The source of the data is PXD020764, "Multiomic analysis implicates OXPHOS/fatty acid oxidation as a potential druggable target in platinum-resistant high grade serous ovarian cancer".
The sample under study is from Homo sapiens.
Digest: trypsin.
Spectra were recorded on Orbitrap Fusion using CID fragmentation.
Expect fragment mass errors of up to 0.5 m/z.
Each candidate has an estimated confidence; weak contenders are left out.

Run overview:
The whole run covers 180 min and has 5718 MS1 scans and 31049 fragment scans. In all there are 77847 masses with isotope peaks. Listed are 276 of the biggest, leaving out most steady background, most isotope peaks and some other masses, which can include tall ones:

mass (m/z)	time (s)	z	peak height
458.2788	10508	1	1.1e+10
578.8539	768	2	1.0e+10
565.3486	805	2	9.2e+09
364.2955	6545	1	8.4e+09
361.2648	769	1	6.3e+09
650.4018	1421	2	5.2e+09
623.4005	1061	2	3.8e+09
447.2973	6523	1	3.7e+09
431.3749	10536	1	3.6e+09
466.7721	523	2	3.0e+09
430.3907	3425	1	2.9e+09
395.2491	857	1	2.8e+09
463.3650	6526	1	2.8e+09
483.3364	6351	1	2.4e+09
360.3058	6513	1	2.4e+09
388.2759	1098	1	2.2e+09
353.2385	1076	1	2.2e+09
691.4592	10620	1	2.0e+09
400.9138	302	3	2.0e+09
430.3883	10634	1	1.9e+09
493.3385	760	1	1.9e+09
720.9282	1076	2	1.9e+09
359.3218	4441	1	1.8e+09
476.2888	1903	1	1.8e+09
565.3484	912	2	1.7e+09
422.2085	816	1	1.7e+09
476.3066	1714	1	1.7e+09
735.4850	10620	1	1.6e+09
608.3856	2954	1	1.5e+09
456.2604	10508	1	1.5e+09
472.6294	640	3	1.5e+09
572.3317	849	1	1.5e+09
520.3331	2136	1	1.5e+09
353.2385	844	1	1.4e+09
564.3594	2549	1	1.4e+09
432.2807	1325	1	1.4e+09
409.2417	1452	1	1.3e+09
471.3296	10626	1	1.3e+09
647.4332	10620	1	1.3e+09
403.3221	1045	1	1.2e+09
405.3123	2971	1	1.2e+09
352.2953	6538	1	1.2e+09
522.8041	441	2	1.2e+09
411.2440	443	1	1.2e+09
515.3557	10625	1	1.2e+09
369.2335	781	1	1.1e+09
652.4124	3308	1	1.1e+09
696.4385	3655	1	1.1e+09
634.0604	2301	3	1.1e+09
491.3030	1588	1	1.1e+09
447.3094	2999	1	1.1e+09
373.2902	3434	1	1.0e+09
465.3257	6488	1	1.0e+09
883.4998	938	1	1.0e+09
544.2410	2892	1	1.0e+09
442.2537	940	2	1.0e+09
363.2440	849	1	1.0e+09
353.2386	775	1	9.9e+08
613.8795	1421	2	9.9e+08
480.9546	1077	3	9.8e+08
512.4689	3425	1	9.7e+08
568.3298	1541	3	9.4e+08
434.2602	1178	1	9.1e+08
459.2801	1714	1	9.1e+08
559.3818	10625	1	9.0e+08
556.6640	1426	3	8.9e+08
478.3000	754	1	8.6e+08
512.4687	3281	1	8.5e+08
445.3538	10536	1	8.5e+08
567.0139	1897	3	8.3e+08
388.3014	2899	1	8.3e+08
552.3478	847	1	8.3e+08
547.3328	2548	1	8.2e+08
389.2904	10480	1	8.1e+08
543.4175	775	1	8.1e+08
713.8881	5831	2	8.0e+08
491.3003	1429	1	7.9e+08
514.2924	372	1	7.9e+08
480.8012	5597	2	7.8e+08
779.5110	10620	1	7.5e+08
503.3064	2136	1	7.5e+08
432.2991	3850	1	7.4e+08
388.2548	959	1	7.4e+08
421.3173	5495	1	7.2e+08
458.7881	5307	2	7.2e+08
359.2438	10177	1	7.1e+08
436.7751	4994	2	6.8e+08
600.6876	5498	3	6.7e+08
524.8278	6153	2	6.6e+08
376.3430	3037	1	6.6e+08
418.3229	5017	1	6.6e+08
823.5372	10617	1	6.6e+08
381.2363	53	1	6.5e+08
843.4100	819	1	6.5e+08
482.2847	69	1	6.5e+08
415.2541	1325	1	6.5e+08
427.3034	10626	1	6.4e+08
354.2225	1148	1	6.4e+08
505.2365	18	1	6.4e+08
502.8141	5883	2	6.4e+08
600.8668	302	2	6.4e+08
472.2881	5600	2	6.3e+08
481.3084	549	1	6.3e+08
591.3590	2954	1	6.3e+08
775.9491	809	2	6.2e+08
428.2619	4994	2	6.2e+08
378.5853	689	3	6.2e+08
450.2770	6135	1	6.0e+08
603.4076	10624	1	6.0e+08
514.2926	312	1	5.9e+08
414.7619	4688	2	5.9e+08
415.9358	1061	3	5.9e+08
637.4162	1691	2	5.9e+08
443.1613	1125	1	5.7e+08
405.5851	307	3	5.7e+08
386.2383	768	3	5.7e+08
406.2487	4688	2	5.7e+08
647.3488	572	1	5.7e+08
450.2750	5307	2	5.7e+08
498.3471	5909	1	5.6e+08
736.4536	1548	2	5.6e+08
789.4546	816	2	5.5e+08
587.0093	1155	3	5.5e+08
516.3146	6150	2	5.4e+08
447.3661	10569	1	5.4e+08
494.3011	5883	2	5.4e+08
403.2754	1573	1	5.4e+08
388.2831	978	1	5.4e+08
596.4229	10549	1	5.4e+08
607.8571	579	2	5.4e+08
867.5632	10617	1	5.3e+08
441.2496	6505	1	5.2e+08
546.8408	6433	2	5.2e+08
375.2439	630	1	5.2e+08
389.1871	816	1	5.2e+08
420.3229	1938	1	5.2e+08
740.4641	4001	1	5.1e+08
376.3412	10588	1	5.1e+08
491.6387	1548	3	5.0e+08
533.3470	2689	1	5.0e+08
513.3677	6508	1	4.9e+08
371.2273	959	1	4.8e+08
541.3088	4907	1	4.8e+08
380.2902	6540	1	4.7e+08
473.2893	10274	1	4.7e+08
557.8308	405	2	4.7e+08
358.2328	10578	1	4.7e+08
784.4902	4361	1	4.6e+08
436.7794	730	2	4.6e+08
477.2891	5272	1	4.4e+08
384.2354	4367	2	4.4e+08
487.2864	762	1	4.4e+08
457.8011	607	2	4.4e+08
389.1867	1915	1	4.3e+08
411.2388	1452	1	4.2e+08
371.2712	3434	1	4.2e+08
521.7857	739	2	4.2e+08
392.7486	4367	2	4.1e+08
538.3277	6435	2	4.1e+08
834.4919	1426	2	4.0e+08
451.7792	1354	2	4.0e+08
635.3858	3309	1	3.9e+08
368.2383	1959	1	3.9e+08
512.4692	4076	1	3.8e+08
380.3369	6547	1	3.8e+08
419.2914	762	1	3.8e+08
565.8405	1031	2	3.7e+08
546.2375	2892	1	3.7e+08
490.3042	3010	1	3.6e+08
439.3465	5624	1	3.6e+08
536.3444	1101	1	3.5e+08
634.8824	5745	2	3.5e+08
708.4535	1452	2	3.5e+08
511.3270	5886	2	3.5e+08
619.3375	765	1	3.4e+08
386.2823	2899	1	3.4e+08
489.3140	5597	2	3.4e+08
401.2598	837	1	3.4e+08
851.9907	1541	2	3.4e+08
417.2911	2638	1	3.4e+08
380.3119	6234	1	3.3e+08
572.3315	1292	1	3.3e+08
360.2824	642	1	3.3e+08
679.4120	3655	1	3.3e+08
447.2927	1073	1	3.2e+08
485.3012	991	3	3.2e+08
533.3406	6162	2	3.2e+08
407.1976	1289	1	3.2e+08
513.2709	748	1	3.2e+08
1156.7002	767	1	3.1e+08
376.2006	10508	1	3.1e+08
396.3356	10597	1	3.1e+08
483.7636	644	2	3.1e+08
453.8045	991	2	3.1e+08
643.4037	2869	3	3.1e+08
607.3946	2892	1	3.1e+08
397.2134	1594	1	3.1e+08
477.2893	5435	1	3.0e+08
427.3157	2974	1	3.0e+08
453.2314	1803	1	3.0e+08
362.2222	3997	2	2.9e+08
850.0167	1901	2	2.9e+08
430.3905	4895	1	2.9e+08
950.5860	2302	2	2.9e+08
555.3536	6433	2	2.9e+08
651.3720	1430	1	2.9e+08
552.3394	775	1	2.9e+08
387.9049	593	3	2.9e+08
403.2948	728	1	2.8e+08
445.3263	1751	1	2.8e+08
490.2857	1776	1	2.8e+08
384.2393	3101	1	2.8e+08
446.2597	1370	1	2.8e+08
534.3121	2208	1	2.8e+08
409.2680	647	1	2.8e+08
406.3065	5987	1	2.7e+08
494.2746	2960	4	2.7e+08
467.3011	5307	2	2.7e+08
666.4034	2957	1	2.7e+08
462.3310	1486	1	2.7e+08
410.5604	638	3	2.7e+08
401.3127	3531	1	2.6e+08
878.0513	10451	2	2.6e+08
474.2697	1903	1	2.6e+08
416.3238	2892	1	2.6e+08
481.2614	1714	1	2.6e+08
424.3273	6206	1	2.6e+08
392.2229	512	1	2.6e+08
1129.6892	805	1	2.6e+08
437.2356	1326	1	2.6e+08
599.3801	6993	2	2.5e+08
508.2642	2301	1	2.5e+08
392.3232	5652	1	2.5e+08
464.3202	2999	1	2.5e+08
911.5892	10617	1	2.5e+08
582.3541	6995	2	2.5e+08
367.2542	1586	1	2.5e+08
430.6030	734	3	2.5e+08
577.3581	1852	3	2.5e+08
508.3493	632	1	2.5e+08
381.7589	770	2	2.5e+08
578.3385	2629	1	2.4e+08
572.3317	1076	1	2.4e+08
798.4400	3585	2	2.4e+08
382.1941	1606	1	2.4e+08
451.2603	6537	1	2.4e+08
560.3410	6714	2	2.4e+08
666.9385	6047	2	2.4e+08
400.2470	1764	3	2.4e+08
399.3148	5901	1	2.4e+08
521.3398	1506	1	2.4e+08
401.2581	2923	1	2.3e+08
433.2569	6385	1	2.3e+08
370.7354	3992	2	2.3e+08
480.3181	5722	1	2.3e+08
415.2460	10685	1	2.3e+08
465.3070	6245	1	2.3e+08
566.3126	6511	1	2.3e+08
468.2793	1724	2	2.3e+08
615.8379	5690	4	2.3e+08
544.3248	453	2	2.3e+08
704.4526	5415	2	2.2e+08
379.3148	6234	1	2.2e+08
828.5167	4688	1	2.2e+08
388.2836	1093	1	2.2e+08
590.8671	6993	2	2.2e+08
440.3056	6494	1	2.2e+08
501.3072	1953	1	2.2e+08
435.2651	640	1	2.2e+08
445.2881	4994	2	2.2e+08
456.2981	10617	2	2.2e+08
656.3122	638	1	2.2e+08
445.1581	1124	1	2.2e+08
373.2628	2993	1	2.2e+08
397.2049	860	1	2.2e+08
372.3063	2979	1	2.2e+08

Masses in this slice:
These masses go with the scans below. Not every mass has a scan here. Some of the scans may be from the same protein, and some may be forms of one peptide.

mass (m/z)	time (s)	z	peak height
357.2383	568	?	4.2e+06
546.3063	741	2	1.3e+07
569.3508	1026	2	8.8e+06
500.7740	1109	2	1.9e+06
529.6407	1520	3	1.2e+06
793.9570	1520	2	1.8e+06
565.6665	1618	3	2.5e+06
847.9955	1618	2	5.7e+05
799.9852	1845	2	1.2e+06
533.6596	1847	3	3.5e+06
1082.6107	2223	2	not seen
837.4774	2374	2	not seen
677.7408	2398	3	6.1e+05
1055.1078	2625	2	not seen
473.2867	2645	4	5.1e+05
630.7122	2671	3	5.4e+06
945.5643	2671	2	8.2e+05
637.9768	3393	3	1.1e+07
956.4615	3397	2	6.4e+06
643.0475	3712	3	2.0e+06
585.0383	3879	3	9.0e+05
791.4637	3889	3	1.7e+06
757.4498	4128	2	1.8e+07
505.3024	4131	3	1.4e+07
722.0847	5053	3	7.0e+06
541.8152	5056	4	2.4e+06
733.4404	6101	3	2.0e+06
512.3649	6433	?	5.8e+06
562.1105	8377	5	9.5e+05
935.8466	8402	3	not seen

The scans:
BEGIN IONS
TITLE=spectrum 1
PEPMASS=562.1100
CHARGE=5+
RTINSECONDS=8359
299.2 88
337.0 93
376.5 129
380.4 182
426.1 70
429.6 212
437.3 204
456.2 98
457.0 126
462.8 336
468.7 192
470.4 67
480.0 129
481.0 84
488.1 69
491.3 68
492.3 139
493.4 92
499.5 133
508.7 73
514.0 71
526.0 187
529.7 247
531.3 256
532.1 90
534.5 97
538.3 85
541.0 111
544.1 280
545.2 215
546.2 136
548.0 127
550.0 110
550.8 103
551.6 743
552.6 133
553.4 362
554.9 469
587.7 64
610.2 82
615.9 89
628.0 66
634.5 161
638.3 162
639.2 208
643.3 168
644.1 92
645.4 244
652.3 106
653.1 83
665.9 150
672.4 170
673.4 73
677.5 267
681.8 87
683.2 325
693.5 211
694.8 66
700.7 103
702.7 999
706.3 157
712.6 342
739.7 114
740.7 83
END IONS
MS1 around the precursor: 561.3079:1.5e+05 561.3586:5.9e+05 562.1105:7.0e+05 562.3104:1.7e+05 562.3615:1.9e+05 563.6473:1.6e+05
Proposed sequence: [TMT6plex]-LSELSNSQQSVQTLSLWLIHHR isolated at M+1
Estimated probability: 35%
Alternatives: something unlisted (65%)
Protein: Regulation of nuclear pre-mRNA domain-containing protein 1B (RPRD1B, Q9NQG5) (or a close relative), if the peptide is right
Identified fragments:
- 702.7: y11++
- 683.2: y17+++
- 672.4: b4+
- 673.4: b4+ iso1
- 488.1: y7++

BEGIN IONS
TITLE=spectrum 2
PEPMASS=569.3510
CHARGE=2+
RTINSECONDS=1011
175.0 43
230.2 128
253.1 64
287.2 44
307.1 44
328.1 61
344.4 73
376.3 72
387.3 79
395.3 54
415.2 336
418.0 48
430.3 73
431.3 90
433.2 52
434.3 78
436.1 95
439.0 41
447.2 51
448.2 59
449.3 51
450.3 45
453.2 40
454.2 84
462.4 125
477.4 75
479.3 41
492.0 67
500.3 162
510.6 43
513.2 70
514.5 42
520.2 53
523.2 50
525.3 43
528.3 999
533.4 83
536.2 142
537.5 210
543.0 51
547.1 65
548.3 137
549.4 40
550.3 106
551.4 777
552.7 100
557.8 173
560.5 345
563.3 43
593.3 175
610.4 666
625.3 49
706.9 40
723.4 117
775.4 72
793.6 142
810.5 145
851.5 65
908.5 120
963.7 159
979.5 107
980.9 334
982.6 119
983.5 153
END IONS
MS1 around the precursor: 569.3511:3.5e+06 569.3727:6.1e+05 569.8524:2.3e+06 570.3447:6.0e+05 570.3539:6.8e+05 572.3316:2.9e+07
Proposed sequence: [TMT6plex]-GGALPPAK[Acetyl]R
Estimated probability: 99%
Alternatives: nothing close
Protein: Treacle protein (TCOF1, Q13428)
Identified fragments:
- 528.3: b4+
- 610.4: y5+
- 560.5: p-H2O++
- 415.2: b3+
- 593.3: y5-NH3+
- 963.7: b8+
- 793.6: b7+
- 723.4: y6+
- 387.3: a3+
- 344.4: b2+
- 775.4: b7-H2O+
- 851.5: y8+
- 625.3: b5+
- 287.2: b1+
- 175.0: y1+

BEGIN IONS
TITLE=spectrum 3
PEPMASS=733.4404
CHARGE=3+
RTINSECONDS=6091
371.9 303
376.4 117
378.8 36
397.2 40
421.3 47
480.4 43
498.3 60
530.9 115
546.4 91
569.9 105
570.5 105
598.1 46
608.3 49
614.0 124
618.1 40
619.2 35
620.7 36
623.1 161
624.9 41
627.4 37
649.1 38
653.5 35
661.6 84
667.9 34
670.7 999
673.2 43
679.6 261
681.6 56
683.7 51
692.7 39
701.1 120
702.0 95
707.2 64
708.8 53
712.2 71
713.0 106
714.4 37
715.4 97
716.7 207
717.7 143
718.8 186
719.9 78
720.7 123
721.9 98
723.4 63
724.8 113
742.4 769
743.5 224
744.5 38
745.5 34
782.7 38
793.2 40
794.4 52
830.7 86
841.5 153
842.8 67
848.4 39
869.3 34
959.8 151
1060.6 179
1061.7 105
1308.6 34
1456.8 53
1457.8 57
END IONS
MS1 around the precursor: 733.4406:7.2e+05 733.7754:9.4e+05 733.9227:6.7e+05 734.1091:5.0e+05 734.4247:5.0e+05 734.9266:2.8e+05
Proposed sequence: [TMT6plex]-STGLELETPSLVPVK[Acetyl]K[TMT6plex]
Estimated probability: 99%
Alternatives: nothing close
Protein: Serine/threonine-protein phosphatase 1 regulatory subunit 10 (PPP1R10, Q96QC0)
Identified fragments:
- 670.7: b11-H2O++
- 742.4: y4+
- 371.9: y4++
- 679.6: b11++
- 743.5: y4+ iso1
- 1060.6: b8+
- 623.1: b10++
- 841.5: y5+
- 959.8: b7+
- 614.0: b10-H2O++
- 376.4: y1+
- 530.9: b8++
- 1061.7: b8+ iso1
- 546.4: y2+
- 830.7: b6+
- 1457.8: b12+ iso1
- 1456.8: b12+
- 421.3: y5++
- 620.7: y9++

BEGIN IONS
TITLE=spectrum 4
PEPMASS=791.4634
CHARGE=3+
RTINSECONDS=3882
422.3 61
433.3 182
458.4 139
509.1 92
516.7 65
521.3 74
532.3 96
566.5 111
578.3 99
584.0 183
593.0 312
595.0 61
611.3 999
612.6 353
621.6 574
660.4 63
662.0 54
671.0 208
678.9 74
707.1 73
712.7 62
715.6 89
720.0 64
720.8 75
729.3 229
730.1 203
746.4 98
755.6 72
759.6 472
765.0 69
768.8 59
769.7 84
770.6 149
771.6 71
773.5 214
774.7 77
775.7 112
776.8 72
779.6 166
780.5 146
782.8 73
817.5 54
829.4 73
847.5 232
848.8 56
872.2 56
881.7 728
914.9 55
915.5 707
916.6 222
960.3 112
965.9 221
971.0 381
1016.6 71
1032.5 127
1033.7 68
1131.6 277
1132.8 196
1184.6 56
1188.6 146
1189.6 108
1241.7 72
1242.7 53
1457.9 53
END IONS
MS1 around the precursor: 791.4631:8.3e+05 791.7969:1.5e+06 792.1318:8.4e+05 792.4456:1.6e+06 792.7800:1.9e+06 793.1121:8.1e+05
Proposed sequence: [TMT6plex]-GAGPVPPGK[Acetyl]VGPATPSAQVGK[TMT6plex]
Estimated probability: 99%
Alternatives: nothing close
Protein: Treacle protein (TCOF1, Q13428)
Identified fragments:
- 611.3: b5+
- 881.7: y16++
- 915.5: y7+
- 621.6: y11++
- 971.0: b19++
- 593.0: y10++
- 1131.6: b10+
- 729.3: b14++
- 916.6: y7+ iso1
- 671.0: y12++
- 1132.8: b10+ iso1
- 584.0: y10-H2O++
- 433.3: y2+
- 1188.6: b11+
- 458.4: y7++
- 1032.5: b9+
- 566.5: b10++
- 1189.6: b11+ iso1
- 532.3: y3+
- 678.9: b13++
- 1241.7: y11+
- 1016.6: y8+
- 1033.7: b9+ iso1
- 516.7: b9++
- 660.4: y4+
- 595.0: b11++
- 1184.6: y10+
- 662.0: y12-H2O++
- 1457.9: b14+
- 1242.7: y11+ iso1

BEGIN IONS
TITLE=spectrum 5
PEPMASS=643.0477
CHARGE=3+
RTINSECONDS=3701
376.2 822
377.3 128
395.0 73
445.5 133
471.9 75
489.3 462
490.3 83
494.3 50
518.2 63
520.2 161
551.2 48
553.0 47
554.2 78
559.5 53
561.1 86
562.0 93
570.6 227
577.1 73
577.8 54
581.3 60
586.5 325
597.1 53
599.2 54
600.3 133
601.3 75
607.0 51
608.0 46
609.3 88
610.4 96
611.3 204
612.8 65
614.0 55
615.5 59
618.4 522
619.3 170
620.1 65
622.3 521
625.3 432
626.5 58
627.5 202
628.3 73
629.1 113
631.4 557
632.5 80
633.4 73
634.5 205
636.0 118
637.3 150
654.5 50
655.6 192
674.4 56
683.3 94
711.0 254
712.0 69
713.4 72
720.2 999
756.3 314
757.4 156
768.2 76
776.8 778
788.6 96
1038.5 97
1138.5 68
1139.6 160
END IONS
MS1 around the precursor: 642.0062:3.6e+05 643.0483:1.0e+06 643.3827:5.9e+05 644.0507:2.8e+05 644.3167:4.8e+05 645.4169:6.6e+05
Proposed sequence: [TMT6plex]-PLNTTPNATK[Acetyl]EIK[TMT6plex]
Estimated probability: 99%
Alternatives: nothing close
Protein: Serine/threonine-protein phosphatase 1 regulatory subunit 10 (PPP1R10, Q96QC0)
Identified fragments:
- 720.2: b11++
- 376.2: y1+
- 776.8: b12++
- 618.4: y3+
- 489.3: y2+
- 586.5: y8++
- 756.3: b5+
- 711.0: b11-H2O++
- 570.6: b9++
- 655.6: b10++
- 619.3: y3+ iso1
- 520.2: b8++
- 1139.6: b9+
- 757.4: b5+ iso1
- 600.3: y3-H2O+
- 445.5: y5++
- 377.3: y1+ iso1
- 1038.5: b8+
- 788.6: y4+
- 490.3: y2+ iso1
- 554.2: b3+

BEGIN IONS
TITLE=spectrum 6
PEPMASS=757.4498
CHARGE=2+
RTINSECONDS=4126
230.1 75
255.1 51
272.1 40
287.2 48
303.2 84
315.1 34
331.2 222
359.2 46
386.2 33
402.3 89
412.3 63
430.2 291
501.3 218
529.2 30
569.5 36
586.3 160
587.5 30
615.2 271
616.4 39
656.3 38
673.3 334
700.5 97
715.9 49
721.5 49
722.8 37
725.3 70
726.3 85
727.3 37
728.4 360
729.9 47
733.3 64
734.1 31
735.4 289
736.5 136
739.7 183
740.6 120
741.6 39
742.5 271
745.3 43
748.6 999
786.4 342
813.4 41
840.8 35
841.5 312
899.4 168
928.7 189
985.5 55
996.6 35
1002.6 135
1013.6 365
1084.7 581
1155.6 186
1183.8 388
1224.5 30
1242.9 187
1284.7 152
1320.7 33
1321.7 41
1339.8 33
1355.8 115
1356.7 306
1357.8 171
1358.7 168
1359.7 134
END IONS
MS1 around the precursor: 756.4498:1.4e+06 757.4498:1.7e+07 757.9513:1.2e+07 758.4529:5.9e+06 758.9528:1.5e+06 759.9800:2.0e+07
Proposed sequence: [TMT6plex]-TVANLLSGK[Acetyl]SPR
Estimated probability: 99%
Alternatives: nothing close
Protein: Treacle protein (TCOF1, Q13428)
Identified fragments:
- 748.6: p-H2O++
- 1084.7: y10+
- 1183.8: y11+
- 1013.6: y9+
- 728.4: b5+
- 786.4: y7+
- 673.3: y6+
- 841.5: b6+
- 430.2: b2+
- 615.2: b4+
- 331.2: b1+
- 501.3: b3+
- 928.7: b7+
- 1242.9: b10+
- 1155.6: b9+
- 899.4: y8+
- 586.3: y5+
- 700.5: a5+
- 402.3: a2+
- 303.2: a1+
- 412.3: b2-H2O+
- 985.5: b8+
- 255.1: y2-NH3+
- 359.2: y3+
- 1321.7: b11-H2O+
- 813.4: a6+
- 272.1: y2+
- 616.4: b4+ iso1
- 656.3: y6-NH3+
- 996.6: y9-NH3+
- 1339.8: b11+
- 1224.5: b10-H2O+
- 529.2: y4+

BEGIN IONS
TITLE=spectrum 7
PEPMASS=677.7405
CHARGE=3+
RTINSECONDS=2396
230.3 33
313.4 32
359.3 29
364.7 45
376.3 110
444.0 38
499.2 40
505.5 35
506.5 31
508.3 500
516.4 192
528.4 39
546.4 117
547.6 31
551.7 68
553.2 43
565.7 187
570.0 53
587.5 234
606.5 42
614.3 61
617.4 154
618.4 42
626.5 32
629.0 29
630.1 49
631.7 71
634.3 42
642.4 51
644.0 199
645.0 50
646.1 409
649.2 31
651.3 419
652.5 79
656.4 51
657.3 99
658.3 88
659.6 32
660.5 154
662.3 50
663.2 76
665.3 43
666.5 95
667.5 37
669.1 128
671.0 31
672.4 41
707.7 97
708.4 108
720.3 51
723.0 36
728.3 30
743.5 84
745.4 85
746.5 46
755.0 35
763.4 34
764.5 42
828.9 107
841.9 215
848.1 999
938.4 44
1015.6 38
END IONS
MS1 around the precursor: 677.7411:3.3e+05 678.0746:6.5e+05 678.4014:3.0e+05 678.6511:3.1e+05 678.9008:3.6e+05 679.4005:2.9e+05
Proposed sequence: [TMT6plex]-K[TMT6plex]AEEDAALQAK[Acetyl]K[TMT6plex]
Estimated probability: 99%
Alternatives: nothing close
Protein: Treacle protein (TCOF1, Q13428)
Identified fragments:
- 587.5: b1+ or b7++
- 644.0: b8++
- 516.4: b5++
- 617.4: y3+
- 546.4: y2+
- 376.3: y1+
- 708.4: b9++
- 828.9: b11++
- 745.4: y4+
- 743.5: b10++
- 746.5: y4+ iso1
- 618.4: y3+ iso1
- 528.4: y2-H2O+
- 723.0: y11++
- 359.3: y1-NH3+

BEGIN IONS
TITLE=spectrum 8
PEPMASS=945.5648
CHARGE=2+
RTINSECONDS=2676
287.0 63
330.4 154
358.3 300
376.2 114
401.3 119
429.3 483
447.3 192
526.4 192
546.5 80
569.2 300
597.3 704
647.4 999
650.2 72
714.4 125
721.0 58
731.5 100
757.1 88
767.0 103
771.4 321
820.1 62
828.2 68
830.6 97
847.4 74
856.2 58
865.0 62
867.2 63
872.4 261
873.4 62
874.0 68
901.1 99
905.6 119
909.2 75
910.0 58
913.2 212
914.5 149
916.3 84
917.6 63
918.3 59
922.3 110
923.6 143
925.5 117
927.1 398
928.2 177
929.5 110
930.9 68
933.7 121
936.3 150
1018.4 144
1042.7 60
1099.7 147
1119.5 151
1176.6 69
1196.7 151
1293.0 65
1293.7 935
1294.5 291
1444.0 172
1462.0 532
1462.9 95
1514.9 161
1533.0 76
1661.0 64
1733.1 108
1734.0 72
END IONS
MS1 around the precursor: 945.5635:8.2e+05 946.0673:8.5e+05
Proposed sequence: [TMT6plex]-GAAPAPPGK[Acetyl]TGPAVAK[TMT6plex]
Estimated probability: 99%
Alternatives: nothing close
Protein: Treacle protein (TCOF1, Q13428)
Identified fragments:
- 647.4: y11++
- 1293.7: y11+
- 597.3: b5+
- 1462.0: y13+
- 429.3: b3+
- 771.4: y6+
- 569.2: a5+
- 358.3: b2+
- 872.4: y7+
- 447.3: y2+
- 526.4: b4+
- 1444.0: b14+ or y13-H2O+
- 1514.9: b15+
- 330.4: a2+
- 1196.7: y10+
- 1119.5: b10+
- 1099.7: y9+
- 1018.4: b9+
- 714.4: y5+
- 401.3: a3+
- 376.2: y1+
- 767.0: y14++
- 731.5: y13++
- 830.6: b8-H2O+
- 1462.9: y13+ iso1
- 546.5: y3+
- 1533.0: y14+
- 1176.6: b11+
- 287.0: b1+
- 873.4: y7+ iso1
- 1042.7: y8+

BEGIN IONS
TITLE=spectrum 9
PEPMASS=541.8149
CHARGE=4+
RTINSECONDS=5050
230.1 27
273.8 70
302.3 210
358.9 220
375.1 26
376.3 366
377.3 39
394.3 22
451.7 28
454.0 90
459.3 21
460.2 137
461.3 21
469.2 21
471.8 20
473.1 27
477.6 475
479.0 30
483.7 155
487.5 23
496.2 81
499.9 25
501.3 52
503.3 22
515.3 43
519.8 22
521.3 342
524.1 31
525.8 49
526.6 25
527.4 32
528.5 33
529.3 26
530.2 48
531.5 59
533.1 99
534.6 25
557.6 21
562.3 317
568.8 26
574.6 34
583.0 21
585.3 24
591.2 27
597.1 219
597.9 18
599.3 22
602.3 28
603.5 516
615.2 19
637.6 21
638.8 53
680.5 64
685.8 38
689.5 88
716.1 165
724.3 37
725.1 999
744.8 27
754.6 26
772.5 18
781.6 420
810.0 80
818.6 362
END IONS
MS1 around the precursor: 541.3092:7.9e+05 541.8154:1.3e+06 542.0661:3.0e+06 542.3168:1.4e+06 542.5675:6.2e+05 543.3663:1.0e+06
Proposed sequence: [TMT6plex]-RTDIFGVEETAIGK[Acetyl]K[TMT6plex]
Estimated probability: 99%
Alternatives: nothing close
Protein: Splicing factor 3A subunit 1 (SF3A1, Q15459)
Identified fragments:
- 725.1: b11++
- 603.5: y3+
- 781.6: b12++
- 376.3: y1+
- 597.1: b14+++
- 460.2: b6++
- 689.5: b10++
- 810.0: b13++
- 377.3: y1+ iso1
- 602.3: b3+
- 459.3: a2+

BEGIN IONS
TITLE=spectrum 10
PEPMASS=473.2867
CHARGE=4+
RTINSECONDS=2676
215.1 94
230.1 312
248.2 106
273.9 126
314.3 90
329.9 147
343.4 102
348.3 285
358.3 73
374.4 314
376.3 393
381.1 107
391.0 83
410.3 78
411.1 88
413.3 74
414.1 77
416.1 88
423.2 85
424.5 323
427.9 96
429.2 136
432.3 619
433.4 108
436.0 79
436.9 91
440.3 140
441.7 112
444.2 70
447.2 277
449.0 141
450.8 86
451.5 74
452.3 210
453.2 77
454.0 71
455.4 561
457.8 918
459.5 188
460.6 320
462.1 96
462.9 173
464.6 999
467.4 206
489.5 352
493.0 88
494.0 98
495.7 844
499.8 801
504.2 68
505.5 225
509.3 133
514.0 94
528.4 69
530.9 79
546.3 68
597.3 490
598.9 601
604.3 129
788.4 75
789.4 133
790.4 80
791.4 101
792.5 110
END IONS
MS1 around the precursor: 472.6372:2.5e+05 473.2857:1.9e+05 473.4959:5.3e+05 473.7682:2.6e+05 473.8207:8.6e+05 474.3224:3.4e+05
Same neutral mass as scan 8, in a different charge state and at about the same time. The peaks in common include that scan's b3+, b5+, y1+, y2+ and y3+.
Proposed sequence: [TMT6plex]-GAAPAPPGK[Acetyl]TGPAVAK[TMT6plex]
Estimated probability: 99%
Alternatives: nothing close
Protein: Treacle protein (TCOF1, Q13428)
Identified fragments:
- 432.3: y11+++
- 598.9: y10++
- 597.3: b5+
- 376.3: y1+
- 424.5: b8++
- 447.2: y2+
- 429.2: b3+
- 791.4: b7+
- 436.9: y7++
- 411.1: b3-H2O+
- 528.4: y3-H2O+
- 546.3: y3+

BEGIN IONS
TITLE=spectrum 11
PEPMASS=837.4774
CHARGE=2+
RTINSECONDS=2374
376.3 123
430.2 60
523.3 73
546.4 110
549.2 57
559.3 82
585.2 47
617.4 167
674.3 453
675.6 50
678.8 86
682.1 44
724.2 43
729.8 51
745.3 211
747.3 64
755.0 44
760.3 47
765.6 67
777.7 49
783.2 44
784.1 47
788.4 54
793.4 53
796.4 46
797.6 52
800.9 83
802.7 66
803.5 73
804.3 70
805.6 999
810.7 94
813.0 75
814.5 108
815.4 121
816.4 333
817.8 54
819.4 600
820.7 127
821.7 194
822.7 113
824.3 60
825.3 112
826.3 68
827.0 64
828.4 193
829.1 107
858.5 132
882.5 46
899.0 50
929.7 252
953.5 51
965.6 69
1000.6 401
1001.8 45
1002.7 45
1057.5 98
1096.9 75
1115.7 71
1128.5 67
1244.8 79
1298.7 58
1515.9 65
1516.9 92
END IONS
Against scan 7, this peptide measures about 357.26 Da lighter. The peaks in common include that scan's y1+, y2+ and y3+.
Proposed sequence: [TMT6plex]-AEEDAALQAK[Acetyl]K[TMT6plex]
Estimated probability: 99%
Alternatives: nothing close
Protein: Treacle protein (TCOF1, Q13428)
Identified fragments:
- 674.3: b4+
- 1000.6: y7+
- 816.4: b6+
- 929.7: y6+
- 745.3: b5+
- 828.4: p-H2O++
- 617.4: y3+
- 858.5: y5+
- 376.3: y1+
- 546.4: y2+
- 1057.5: b8+
- 559.3: b3+
- 1115.7: y8+
- 1128.5: b9+
- 430.2: b2+
- 1298.7: b10+
- 788.4: a6+
- 1001.8: y7+ iso1

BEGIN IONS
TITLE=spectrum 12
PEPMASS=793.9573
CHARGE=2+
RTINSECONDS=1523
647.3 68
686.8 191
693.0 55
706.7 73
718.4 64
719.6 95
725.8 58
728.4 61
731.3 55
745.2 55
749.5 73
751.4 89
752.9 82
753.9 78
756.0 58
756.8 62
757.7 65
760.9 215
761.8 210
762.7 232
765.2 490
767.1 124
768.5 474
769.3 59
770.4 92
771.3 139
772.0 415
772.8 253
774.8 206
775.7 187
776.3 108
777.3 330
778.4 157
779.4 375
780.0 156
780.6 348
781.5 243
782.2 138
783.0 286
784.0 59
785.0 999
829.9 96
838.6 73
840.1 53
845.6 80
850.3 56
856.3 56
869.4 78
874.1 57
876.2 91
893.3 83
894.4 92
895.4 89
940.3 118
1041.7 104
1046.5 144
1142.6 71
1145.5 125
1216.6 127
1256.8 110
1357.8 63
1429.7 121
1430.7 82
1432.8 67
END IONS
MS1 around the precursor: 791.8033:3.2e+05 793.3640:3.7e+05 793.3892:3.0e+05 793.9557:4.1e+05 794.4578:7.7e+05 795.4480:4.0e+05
Proposed sequence: [TMT6plex]-TNTTASAK[Acetyl]VAPVR
Estimated probability: 99%
Alternatives: nothing close
Protein: Treacle protein (TCOF1, Q13428)
Identified fragments:
- 785.0: p-H2O++
- 1046.5: b8+
- 1216.6: b10+
- 1145.5: b9+
- 1041.7: y10+
- 869.4: y8+
- 1142.6: y11+
- 647.3: b4+
- 718.4: b5+

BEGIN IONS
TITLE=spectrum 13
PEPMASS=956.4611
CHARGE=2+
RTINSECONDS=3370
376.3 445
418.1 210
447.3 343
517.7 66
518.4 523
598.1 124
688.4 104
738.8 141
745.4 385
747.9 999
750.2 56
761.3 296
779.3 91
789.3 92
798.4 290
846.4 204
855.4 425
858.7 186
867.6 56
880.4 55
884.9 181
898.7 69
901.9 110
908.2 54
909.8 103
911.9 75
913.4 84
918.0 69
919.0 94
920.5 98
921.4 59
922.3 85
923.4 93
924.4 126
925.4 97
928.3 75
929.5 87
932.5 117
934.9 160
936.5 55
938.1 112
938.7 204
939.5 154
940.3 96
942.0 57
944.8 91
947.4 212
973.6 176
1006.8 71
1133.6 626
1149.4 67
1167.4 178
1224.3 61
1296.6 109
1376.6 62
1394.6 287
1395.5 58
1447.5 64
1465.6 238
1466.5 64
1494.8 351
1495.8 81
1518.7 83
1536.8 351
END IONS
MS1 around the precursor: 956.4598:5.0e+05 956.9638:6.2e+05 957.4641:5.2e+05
Proposed sequence: [Acetyl]-C[Carbamidomethyl]NTPTYC[Carbamidomethyl]DLGK[Acetyl]AAK[TMT6plex]
Estimated probability: 99%
Alternatives: nothing close
Protein: Non-selective voltage-gated ion channel VDAC3 (VDAC3, Q9Y277)
Identified fragments:
- 747.9: y11++
- 1133.6: y8+
- 518.4: y3+
- 376.3: y1+
- 855.4: y13++
- 745.4: y5+
- 1536.8: b13+
- 1494.8: y11+
- 447.3: y2+
- 761.3: b6-H2O+
- 798.4: y12++
- 1394.6: b11+
- 1465.6: b12+
- 947.4: p-H2O++
- 418.1: b3+
- 846.4: y13-H2O++
- 858.7: y6+
- 1167.4: b9+
- 973.6: y7+
- 1296.6: y9+
- 688.4: y4+
- 779.3: b6+
- 922.3: b7-NH3+
- 1518.7: b13-H2O+
- 1495.8: y11+ iso1
- 1149.4: b9-H2O+
- 1447.5: b12-H2O+
- 1466.5: b12+ iso1
- 1376.6: b11-H2O+
- 1395.5: b11+ iso1

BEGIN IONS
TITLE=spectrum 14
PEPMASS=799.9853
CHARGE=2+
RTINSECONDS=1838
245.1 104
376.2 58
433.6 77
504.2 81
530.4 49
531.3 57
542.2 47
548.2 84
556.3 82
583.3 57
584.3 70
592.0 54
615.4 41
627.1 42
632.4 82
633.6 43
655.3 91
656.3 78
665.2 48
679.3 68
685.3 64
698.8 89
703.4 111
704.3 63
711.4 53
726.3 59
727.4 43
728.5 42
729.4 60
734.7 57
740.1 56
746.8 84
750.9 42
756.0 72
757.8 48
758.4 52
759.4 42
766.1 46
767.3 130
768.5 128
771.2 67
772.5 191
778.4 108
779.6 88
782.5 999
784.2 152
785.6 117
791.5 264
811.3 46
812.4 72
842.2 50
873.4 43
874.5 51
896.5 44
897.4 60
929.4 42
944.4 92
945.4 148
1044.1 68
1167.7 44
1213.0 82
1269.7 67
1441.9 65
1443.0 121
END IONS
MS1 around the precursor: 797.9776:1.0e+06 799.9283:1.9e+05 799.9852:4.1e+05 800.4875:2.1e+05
Proposed sequence: [TMT6plex]-TGPAVAK[Acetyl]AQAGK[TMT6plex]
Estimated probability: 99%
Alternatives: nothing close
Protein: Treacle protein (TCOF1, Q13428)
Identified fragments:
- 703.4: y5+
- 944.4: y7+
- 655.3: b5+
- 548.2: b9++
- 632.4: y4+
- 556.3: b4+
- 504.2: y3+
- 685.3: y5-H2O+
- 704.3: y5+ iso1
- 726.3: b6+
- 376.2: y1+
- 896.5: b7+
- 873.4: y6+
- 633.6: y4+ iso1
- 615.4: y4-NH3+

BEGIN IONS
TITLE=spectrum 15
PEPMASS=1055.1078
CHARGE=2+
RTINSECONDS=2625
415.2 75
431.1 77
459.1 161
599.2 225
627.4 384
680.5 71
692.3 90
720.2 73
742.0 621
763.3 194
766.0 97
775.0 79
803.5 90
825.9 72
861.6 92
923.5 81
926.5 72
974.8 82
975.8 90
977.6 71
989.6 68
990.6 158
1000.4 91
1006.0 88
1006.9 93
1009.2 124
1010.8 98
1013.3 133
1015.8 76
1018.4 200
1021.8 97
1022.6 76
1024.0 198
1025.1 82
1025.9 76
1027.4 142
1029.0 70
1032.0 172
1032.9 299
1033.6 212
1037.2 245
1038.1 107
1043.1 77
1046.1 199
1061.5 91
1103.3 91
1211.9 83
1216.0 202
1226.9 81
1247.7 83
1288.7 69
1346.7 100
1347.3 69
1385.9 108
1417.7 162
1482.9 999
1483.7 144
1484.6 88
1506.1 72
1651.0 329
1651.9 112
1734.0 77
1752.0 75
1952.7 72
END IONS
Proposed sequence: [TMT6plex]-GATPAPPGK[Acetyl]AGAVASQTK[TMT6plex]
Estimated probability: 99%
Alternatives: nothing close
Protein: Treacle protein (TCOF1, Q13428)
Identified fragments:
- 1482.9: y13+
- 742.0: y13++
- 627.4: b5+
- 1651.0: y15+
- 599.2: a5+
- 1046.1: p-H2O++
- 763.3: y5+
- 1417.7: b14+
- 459.1: b3+
- 990.6: y8+
- 1651.9: y15+ iso1
- 1385.9: y12+
- 1346.7: b13+
- 1061.5: y9+
- 803.5: b7-H2O+
- 692.3: y4+
- 1247.7: b12+
- 431.1: a3+
- 1752.0: y16+
- 825.9: y15++
- 1288.7: y11+

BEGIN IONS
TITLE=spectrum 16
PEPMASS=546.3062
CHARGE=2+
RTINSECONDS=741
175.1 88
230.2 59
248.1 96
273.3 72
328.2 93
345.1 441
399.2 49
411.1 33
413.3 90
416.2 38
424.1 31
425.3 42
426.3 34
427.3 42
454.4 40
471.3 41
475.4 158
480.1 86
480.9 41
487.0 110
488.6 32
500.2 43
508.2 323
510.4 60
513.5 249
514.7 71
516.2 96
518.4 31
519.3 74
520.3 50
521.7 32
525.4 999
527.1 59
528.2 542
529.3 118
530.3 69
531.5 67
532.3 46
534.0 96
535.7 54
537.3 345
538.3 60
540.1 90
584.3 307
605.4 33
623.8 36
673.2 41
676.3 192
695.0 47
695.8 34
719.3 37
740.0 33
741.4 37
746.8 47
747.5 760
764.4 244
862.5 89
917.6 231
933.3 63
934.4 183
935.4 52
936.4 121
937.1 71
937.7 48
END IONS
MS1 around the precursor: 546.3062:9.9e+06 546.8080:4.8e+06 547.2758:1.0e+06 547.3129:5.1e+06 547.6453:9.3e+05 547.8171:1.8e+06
Proposed sequence: [TMT6plex]-DYPAAK[Acetyl]R
Estimated probability: 99%
Alternatives: nothing close
Protein: Myc proto-oncogene protein (MYC, P01106)
Identified fragments:
- 747.5: y6+
- 345.1: y2+ or b1+
- 537.3: p-H2O++
- 508.2: b2+
- 584.3: y5+
- 917.6: b6+
- 676.3: b4+
- 328.2: y2-NH3+
- 175.1: y1+
- 480.1: a2+
- 399.2: y3-NH3+
- 416.2: y3+
- 605.4: b3+

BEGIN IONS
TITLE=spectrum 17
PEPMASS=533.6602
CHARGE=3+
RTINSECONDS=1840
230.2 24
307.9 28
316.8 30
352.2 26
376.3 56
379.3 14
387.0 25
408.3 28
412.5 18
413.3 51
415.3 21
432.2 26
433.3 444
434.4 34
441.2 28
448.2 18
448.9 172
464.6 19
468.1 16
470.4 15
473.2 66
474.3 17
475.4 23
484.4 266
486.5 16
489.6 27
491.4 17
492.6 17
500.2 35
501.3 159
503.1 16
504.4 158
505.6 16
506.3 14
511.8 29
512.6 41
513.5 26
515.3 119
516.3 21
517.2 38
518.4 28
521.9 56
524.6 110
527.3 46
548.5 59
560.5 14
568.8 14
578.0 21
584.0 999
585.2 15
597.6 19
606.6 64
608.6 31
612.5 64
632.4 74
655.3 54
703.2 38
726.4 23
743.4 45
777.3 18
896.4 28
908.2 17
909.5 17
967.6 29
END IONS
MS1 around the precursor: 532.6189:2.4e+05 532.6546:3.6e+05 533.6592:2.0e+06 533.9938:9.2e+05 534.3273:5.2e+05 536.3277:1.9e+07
Same neutral mass as scan 14, in a different charge state and at about the same time. Recurring here: that scan's b6+, b9++, y1+, y3+ and y4+.
Proposed sequence: [TMT6plex]-TGPAVAK[Acetyl]AQAGK[TMT6plex]
Estimated probability: 99%
Alternatives: nothing close
Protein: Treacle protein (TCOF1, Q13428)
Identified fragments:
- 584.0: b10++
- 433.3: y2+
- 484.4: b8++
- 448.9: b7++
- 504.4: y3+
- 632.4: y4+
- 612.5: b11++
- 548.5: b9++
- 376.3: y1+
- 434.4: y2+ iso1
- 967.6: b8+
- 352.2: y5++
- 726.4: b6+
- 415.3: y2-H2O+
- 505.6: y3+ iso1

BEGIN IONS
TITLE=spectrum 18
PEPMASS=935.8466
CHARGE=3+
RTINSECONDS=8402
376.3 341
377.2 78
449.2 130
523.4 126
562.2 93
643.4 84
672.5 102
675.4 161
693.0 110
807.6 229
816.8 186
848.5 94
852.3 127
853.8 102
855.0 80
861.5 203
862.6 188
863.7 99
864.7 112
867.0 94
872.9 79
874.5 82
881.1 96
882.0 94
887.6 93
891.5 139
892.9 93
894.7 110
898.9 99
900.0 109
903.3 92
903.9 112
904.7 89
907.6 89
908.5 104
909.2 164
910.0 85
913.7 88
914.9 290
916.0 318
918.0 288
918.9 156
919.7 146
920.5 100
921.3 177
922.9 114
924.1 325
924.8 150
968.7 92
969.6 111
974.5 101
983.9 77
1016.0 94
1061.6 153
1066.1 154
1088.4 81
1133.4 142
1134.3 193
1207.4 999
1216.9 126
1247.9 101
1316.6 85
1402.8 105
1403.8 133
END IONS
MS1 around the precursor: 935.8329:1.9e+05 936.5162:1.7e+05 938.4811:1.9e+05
Proposed sequence: [TMT6plex]-LSELSNSQQSVQTLSLWLIHHR
Estimated probability: 99%
Alternatives: nothing close
Protein: Regulation of nuclear pre-mRNA domain-containing protein 1B (RPRD1B, Q9NQG5) (or a close relative)
Identified fragments:
- 916.0: b15++
- 807.6: b13-H2O++
- 861.5: y6+
- 675.4: y5+
- 1066.1: b17++
- 1061.6: y8+
- 1403.8: y11+
- 449.2: y3+
- 693.0: b11-H2O++
- 1402.8: b11+
- 672.5: b4+
- 1247.9: b20++
- 974.5: y7+
- 562.2: y4+
- 907.6: b15-H2O++
- 872.9: b14++

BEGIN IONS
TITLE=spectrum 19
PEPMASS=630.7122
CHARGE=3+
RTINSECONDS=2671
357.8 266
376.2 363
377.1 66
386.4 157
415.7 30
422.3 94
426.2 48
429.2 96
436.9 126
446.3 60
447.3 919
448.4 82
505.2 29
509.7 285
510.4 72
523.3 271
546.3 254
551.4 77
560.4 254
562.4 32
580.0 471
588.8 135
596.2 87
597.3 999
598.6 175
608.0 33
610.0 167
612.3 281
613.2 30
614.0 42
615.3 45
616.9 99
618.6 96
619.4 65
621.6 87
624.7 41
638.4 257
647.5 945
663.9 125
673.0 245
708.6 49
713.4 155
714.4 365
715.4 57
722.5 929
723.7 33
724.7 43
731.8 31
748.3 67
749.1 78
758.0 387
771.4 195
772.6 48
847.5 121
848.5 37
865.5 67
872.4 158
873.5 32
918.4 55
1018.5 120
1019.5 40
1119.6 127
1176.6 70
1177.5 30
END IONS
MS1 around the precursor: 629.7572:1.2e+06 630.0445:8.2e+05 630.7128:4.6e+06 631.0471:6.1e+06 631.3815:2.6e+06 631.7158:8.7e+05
The same neutral mass as scan 8, at another charge and at about the same time. The peaks in common include that scan's b11+, y1+, y2+, y3+, y5+, y6+, y7+ and y11++.
Proposed sequence: [TMT6plex]-GAAPAPPGK[Acetyl]TGPAVAK[TMT6plex]
Estimated probability: 99%
Alternatives: nothing close
Protein: Treacle protein (TCOF1, Q13428)
Identified fragments:
- 597.3: b5+
- 647.5: y11++
- 722.5: b14++
- 447.3: y2+
- 580.0: b11-H2O++
- 758.0: b15++
- 714.4: y5+
- 376.2: y1+
- 509.7: b9++
- 357.8: y5++
- 638.4: y11-H2O++
- 546.3: y3+
- 560.4: b10++
- 673.0: b13++
- 771.4: y6+
- 872.4: y7+
- 386.4: y6++
- 713.4: b14-H2O++
- 588.8: b11++
- 1119.6: b10+
- 436.9: y7++
- 663.9: b13-H2O++
- 1018.5: b9+
- 429.2: b3+
- 448.4: y2+ iso1
- 551.4: b10-H2O++
- 1176.6: b11+
- 377.1: y1+ iso1
- 715.4: y5+ iso1
- 772.6: y6+ iso1
- 1019.5: b9+ iso1
- 873.5: y7+ iso1
- 415.7: b8-H2O++
- 1177.5: b11+ iso1

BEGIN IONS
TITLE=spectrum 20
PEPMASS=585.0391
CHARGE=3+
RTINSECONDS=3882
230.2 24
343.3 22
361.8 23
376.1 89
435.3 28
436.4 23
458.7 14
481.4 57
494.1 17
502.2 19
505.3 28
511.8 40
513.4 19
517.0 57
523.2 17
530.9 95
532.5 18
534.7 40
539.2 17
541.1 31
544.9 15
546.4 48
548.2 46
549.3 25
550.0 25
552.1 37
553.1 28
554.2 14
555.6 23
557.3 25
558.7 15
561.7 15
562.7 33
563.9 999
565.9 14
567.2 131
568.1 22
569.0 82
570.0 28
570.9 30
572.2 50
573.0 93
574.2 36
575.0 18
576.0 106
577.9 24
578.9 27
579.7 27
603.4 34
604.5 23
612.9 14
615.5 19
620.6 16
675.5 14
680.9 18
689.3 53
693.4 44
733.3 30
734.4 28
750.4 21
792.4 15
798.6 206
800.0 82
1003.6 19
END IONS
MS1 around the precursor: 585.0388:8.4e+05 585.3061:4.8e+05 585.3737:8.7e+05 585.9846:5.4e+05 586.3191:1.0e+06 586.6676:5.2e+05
Proposed sequence: [TMT6plex]-K[TMT6plex]YPNVFK[Acetyl]K[TMT6plex]
Estimated probability: 90%
Alternatives: nothing close
Protein: S-adenosylhomocysteine hydrolase-like protein 1 (AHCYL1, O43865)
Identified fragments:
- 530.9: b5++
- 376.1: y1+
- 481.4: b4++
- 689.3: b7++
- 546.4: y2+
- 693.4: y3+
- 750.4: b2+

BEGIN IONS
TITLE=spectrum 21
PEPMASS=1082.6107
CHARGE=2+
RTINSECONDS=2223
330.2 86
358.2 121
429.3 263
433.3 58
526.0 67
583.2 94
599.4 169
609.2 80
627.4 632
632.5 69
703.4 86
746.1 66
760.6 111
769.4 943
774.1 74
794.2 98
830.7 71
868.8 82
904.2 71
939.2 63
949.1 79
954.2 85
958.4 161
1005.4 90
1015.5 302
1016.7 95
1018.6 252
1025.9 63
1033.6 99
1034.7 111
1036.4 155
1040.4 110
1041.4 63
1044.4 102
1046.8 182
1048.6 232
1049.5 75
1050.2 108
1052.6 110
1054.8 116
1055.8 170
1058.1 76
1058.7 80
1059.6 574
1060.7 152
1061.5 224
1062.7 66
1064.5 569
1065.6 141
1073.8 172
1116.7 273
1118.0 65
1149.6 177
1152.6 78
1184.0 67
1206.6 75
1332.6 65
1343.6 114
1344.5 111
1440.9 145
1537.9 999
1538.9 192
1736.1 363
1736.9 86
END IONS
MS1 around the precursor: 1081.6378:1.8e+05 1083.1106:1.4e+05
Proposed sequence: [TMT6plex]-GAAPTPPGK[Acetyl]TGPSAAQAGK[TMT6plex]
Estimated probability: 99%
Alternatives: nothing close
Protein: Treacle protein (TCOF1, Q13428)
Identified fragments:
- 1537.9: y14+
- 769.4: y14++
- 627.4: b5+
- 1736.1: y16+
- 1015.5: y9+
- 1116.7: y10+
- 429.3: b3+
- 1048.6: b9+
- 1538.9: y14+ iso1
- 1149.6: b10+
- 1073.8: p-H2O++
- 599.4: a5+
- 958.4: y8+
- 1440.9: y13+
- 358.2: b2+
- 1343.6: y12+
- 760.6: y14-H2O++
- 1344.5: y12+ iso1
- 1016.7: y9+ iso1
- 703.4: y5+
- 1736.9: y16+ iso1
- 330.2: a2+
- 868.8: y16++
- 609.2: b5-H2O+
- 1206.6: b11+
- 1049.5: b9+ iso1
- 904.2: y17++
- 632.5: y4+
- 433.3: y2+

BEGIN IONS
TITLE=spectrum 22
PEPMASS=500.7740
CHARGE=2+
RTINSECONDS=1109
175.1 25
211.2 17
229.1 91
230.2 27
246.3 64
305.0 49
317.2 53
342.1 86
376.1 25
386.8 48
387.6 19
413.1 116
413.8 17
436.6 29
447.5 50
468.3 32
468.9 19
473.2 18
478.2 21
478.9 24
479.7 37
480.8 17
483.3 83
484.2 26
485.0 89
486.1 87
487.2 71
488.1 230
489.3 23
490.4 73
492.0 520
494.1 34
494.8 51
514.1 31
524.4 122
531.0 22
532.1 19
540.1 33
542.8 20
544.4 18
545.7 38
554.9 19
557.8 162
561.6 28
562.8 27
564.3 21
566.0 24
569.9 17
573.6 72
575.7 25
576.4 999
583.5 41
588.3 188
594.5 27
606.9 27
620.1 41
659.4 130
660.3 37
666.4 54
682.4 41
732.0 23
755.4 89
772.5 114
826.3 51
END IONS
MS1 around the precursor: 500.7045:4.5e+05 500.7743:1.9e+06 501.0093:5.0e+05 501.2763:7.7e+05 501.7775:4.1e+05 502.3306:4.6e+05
Proposed sequence: unknown

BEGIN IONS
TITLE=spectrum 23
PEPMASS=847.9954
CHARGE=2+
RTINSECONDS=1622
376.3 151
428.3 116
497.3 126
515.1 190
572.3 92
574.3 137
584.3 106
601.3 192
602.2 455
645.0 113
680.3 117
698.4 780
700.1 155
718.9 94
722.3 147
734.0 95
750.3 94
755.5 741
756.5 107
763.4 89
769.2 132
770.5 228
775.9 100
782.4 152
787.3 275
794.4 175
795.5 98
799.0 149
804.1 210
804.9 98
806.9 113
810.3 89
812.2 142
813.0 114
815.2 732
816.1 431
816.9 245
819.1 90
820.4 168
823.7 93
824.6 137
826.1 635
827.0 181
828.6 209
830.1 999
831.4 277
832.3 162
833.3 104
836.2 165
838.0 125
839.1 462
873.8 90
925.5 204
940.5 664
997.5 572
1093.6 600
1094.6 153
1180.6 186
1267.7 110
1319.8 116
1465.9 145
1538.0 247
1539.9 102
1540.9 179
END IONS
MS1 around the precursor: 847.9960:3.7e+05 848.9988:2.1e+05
Proposed sequence: [TMT6plex]-PTSSPAK[Acetyl]GPPQK[TMT6plex]
Estimated probability: 99%
Alternatives: nothing close
Protein: Treacle protein (TCOF1, Q13428)
Identified fragments:
- 698.4: y4+
- 755.5: y5+
- 940.5: b7+
- 1093.6: y8+
- 997.5: b8+
- 839.1: p-H2O++
- 602.2: b4+
- 770.5: b6+
- 925.5: y6+
- 601.3: y3+
- 515.1: b3+
- 1180.6: y9+
- 376.3: y1+
- 574.3: a4+
- 497.3: b3-H2O+
- 680.3: y4-H2O+
- 428.3: b2+
- 1319.8: b11+
- 1267.7: y10+
- 756.5: y5+ iso1
- 584.3: b4-H2O+ or y3-NH3+

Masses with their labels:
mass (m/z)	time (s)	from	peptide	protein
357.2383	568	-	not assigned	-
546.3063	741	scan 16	[TMT6plex]-DYPAAK[Acetyl]R	MYC
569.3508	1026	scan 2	[TMT6plex]-GGALPPAK[Acetyl]R	TCOF1
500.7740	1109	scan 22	not assigned	-
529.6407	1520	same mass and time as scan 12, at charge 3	[TMT6plex]-TNTTASAK[Acetyl]VAPVR	TCOF1
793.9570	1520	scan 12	[TMT6plex]-TNTTASAK[Acetyl]VAPVR	TCOF1
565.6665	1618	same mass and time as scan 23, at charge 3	[TMT6plex]-PTSSPAK[Acetyl]GPPQK[TMT6plex]	TCOF1
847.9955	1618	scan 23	[TMT6plex]-PTSSPAK[Acetyl]GPPQK[TMT6plex]	TCOF1
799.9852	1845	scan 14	[TMT6plex]-TGPAVAK[Acetyl]AQAGK[TMT6plex]	TCOF1
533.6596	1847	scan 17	[TMT6plex]-TGPAVAK[Acetyl]AQAGK[TMT6plex]	TCOF1
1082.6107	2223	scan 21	[TMT6plex]-GAAPTPPGK[Acetyl]TGPSAAQAGK[TMT6plex]	TCOF1
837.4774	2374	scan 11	[TMT6plex]-AEEDAALQAK[Acetyl]K[TMT6plex]	TCOF1
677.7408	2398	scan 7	[TMT6plex]-K[TMT6plex]AEEDAALQAK[Acetyl]K[TMT6plex]	TCOF1
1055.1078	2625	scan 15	[TMT6plex]-GATPAPPGK[Acetyl]AGAVASQTK[TMT6plex]	TCOF1
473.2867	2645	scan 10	[TMT6plex]-GAAPAPPGK[Acetyl]TGPAVAK[TMT6plex]	TCOF1
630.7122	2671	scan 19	[TMT6plex]-GAAPAPPGK[Acetyl]TGPAVAK[TMT6plex]	TCOF1
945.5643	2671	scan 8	[TMT6plex]-GAAPAPPGK[Acetyl]TGPAVAK[TMT6plex]	TCOF1
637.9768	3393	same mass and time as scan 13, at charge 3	[Acetyl]-C[Carbamidomethyl]NTPTYC[Carbamidomethyl]DLGK[Acetyl]AAK[TMT6plex]	VDAC3
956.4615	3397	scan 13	[Acetyl]-C[Carbamidomethyl]NTPTYC[Carbamidomethyl]DLGK[Acetyl]AAK[TMT6plex]	VDAC3
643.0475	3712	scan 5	[TMT6plex]-PLNTTPNATK[Acetyl]EIK[TMT6plex]	PPP1R10
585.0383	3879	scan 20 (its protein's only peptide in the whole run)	[TMT6plex]-K[TMT6plex]YPNVFK[Acetyl]K[TMT6plex]	AHCYL1 (rests on one peptide)
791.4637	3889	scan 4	[TMT6plex]-GAGPVPPGK[Acetyl]VGPATPSAQVGK[TMT6plex]	TCOF1
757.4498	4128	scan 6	[TMT6plex]-TVANLLSGK[Acetyl]SPR	TCOF1
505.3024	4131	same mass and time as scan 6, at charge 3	[TMT6plex]-TVANLLSGK[Acetyl]SPR	TCOF1
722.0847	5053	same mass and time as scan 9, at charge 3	[TMT6plex]-RTDIFGVEETAIGK[Acetyl]K[TMT6plex]	SF3A1
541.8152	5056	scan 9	[TMT6plex]-RTDIFGVEETAIGK[Acetyl]K[TMT6plex]	SF3A1
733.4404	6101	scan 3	[TMT6plex]-STGLELETPSLVPVK[Acetyl]K[TMT6plex]	PPP1R10
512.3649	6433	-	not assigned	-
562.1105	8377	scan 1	[TMT6plex]-LSELSNSQQSVQTLSLWLIHHR isolated at M+1 (only a guess)	RPRD1B (or a close relative), if the peptide is right
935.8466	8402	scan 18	[TMT6plex]-LSELSNSQQSVQTLSLWLIHHR	RPRD1B (or a close relative)

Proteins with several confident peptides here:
- Scans 2, 4, 6, 7, 8, 10, 11, 12, 14, 15, 17, 19, 21 and 23: 11 peptides of Treacle protein (TCOF1, Q13428). These scans cover residues 64-75, 147-158, 254-262, 314-331, 385-405, 520-540, 580-591, 648-660 and 910-928 of its 1488 residues.
- Scans 3 and 5: 2 peptides of Serine/threonine-protein phosphatase 1 regulatory subunit 10 (PPP1R10, Q96QC0). These scans cover residues 210-225 and 265-277 of its 940 residues.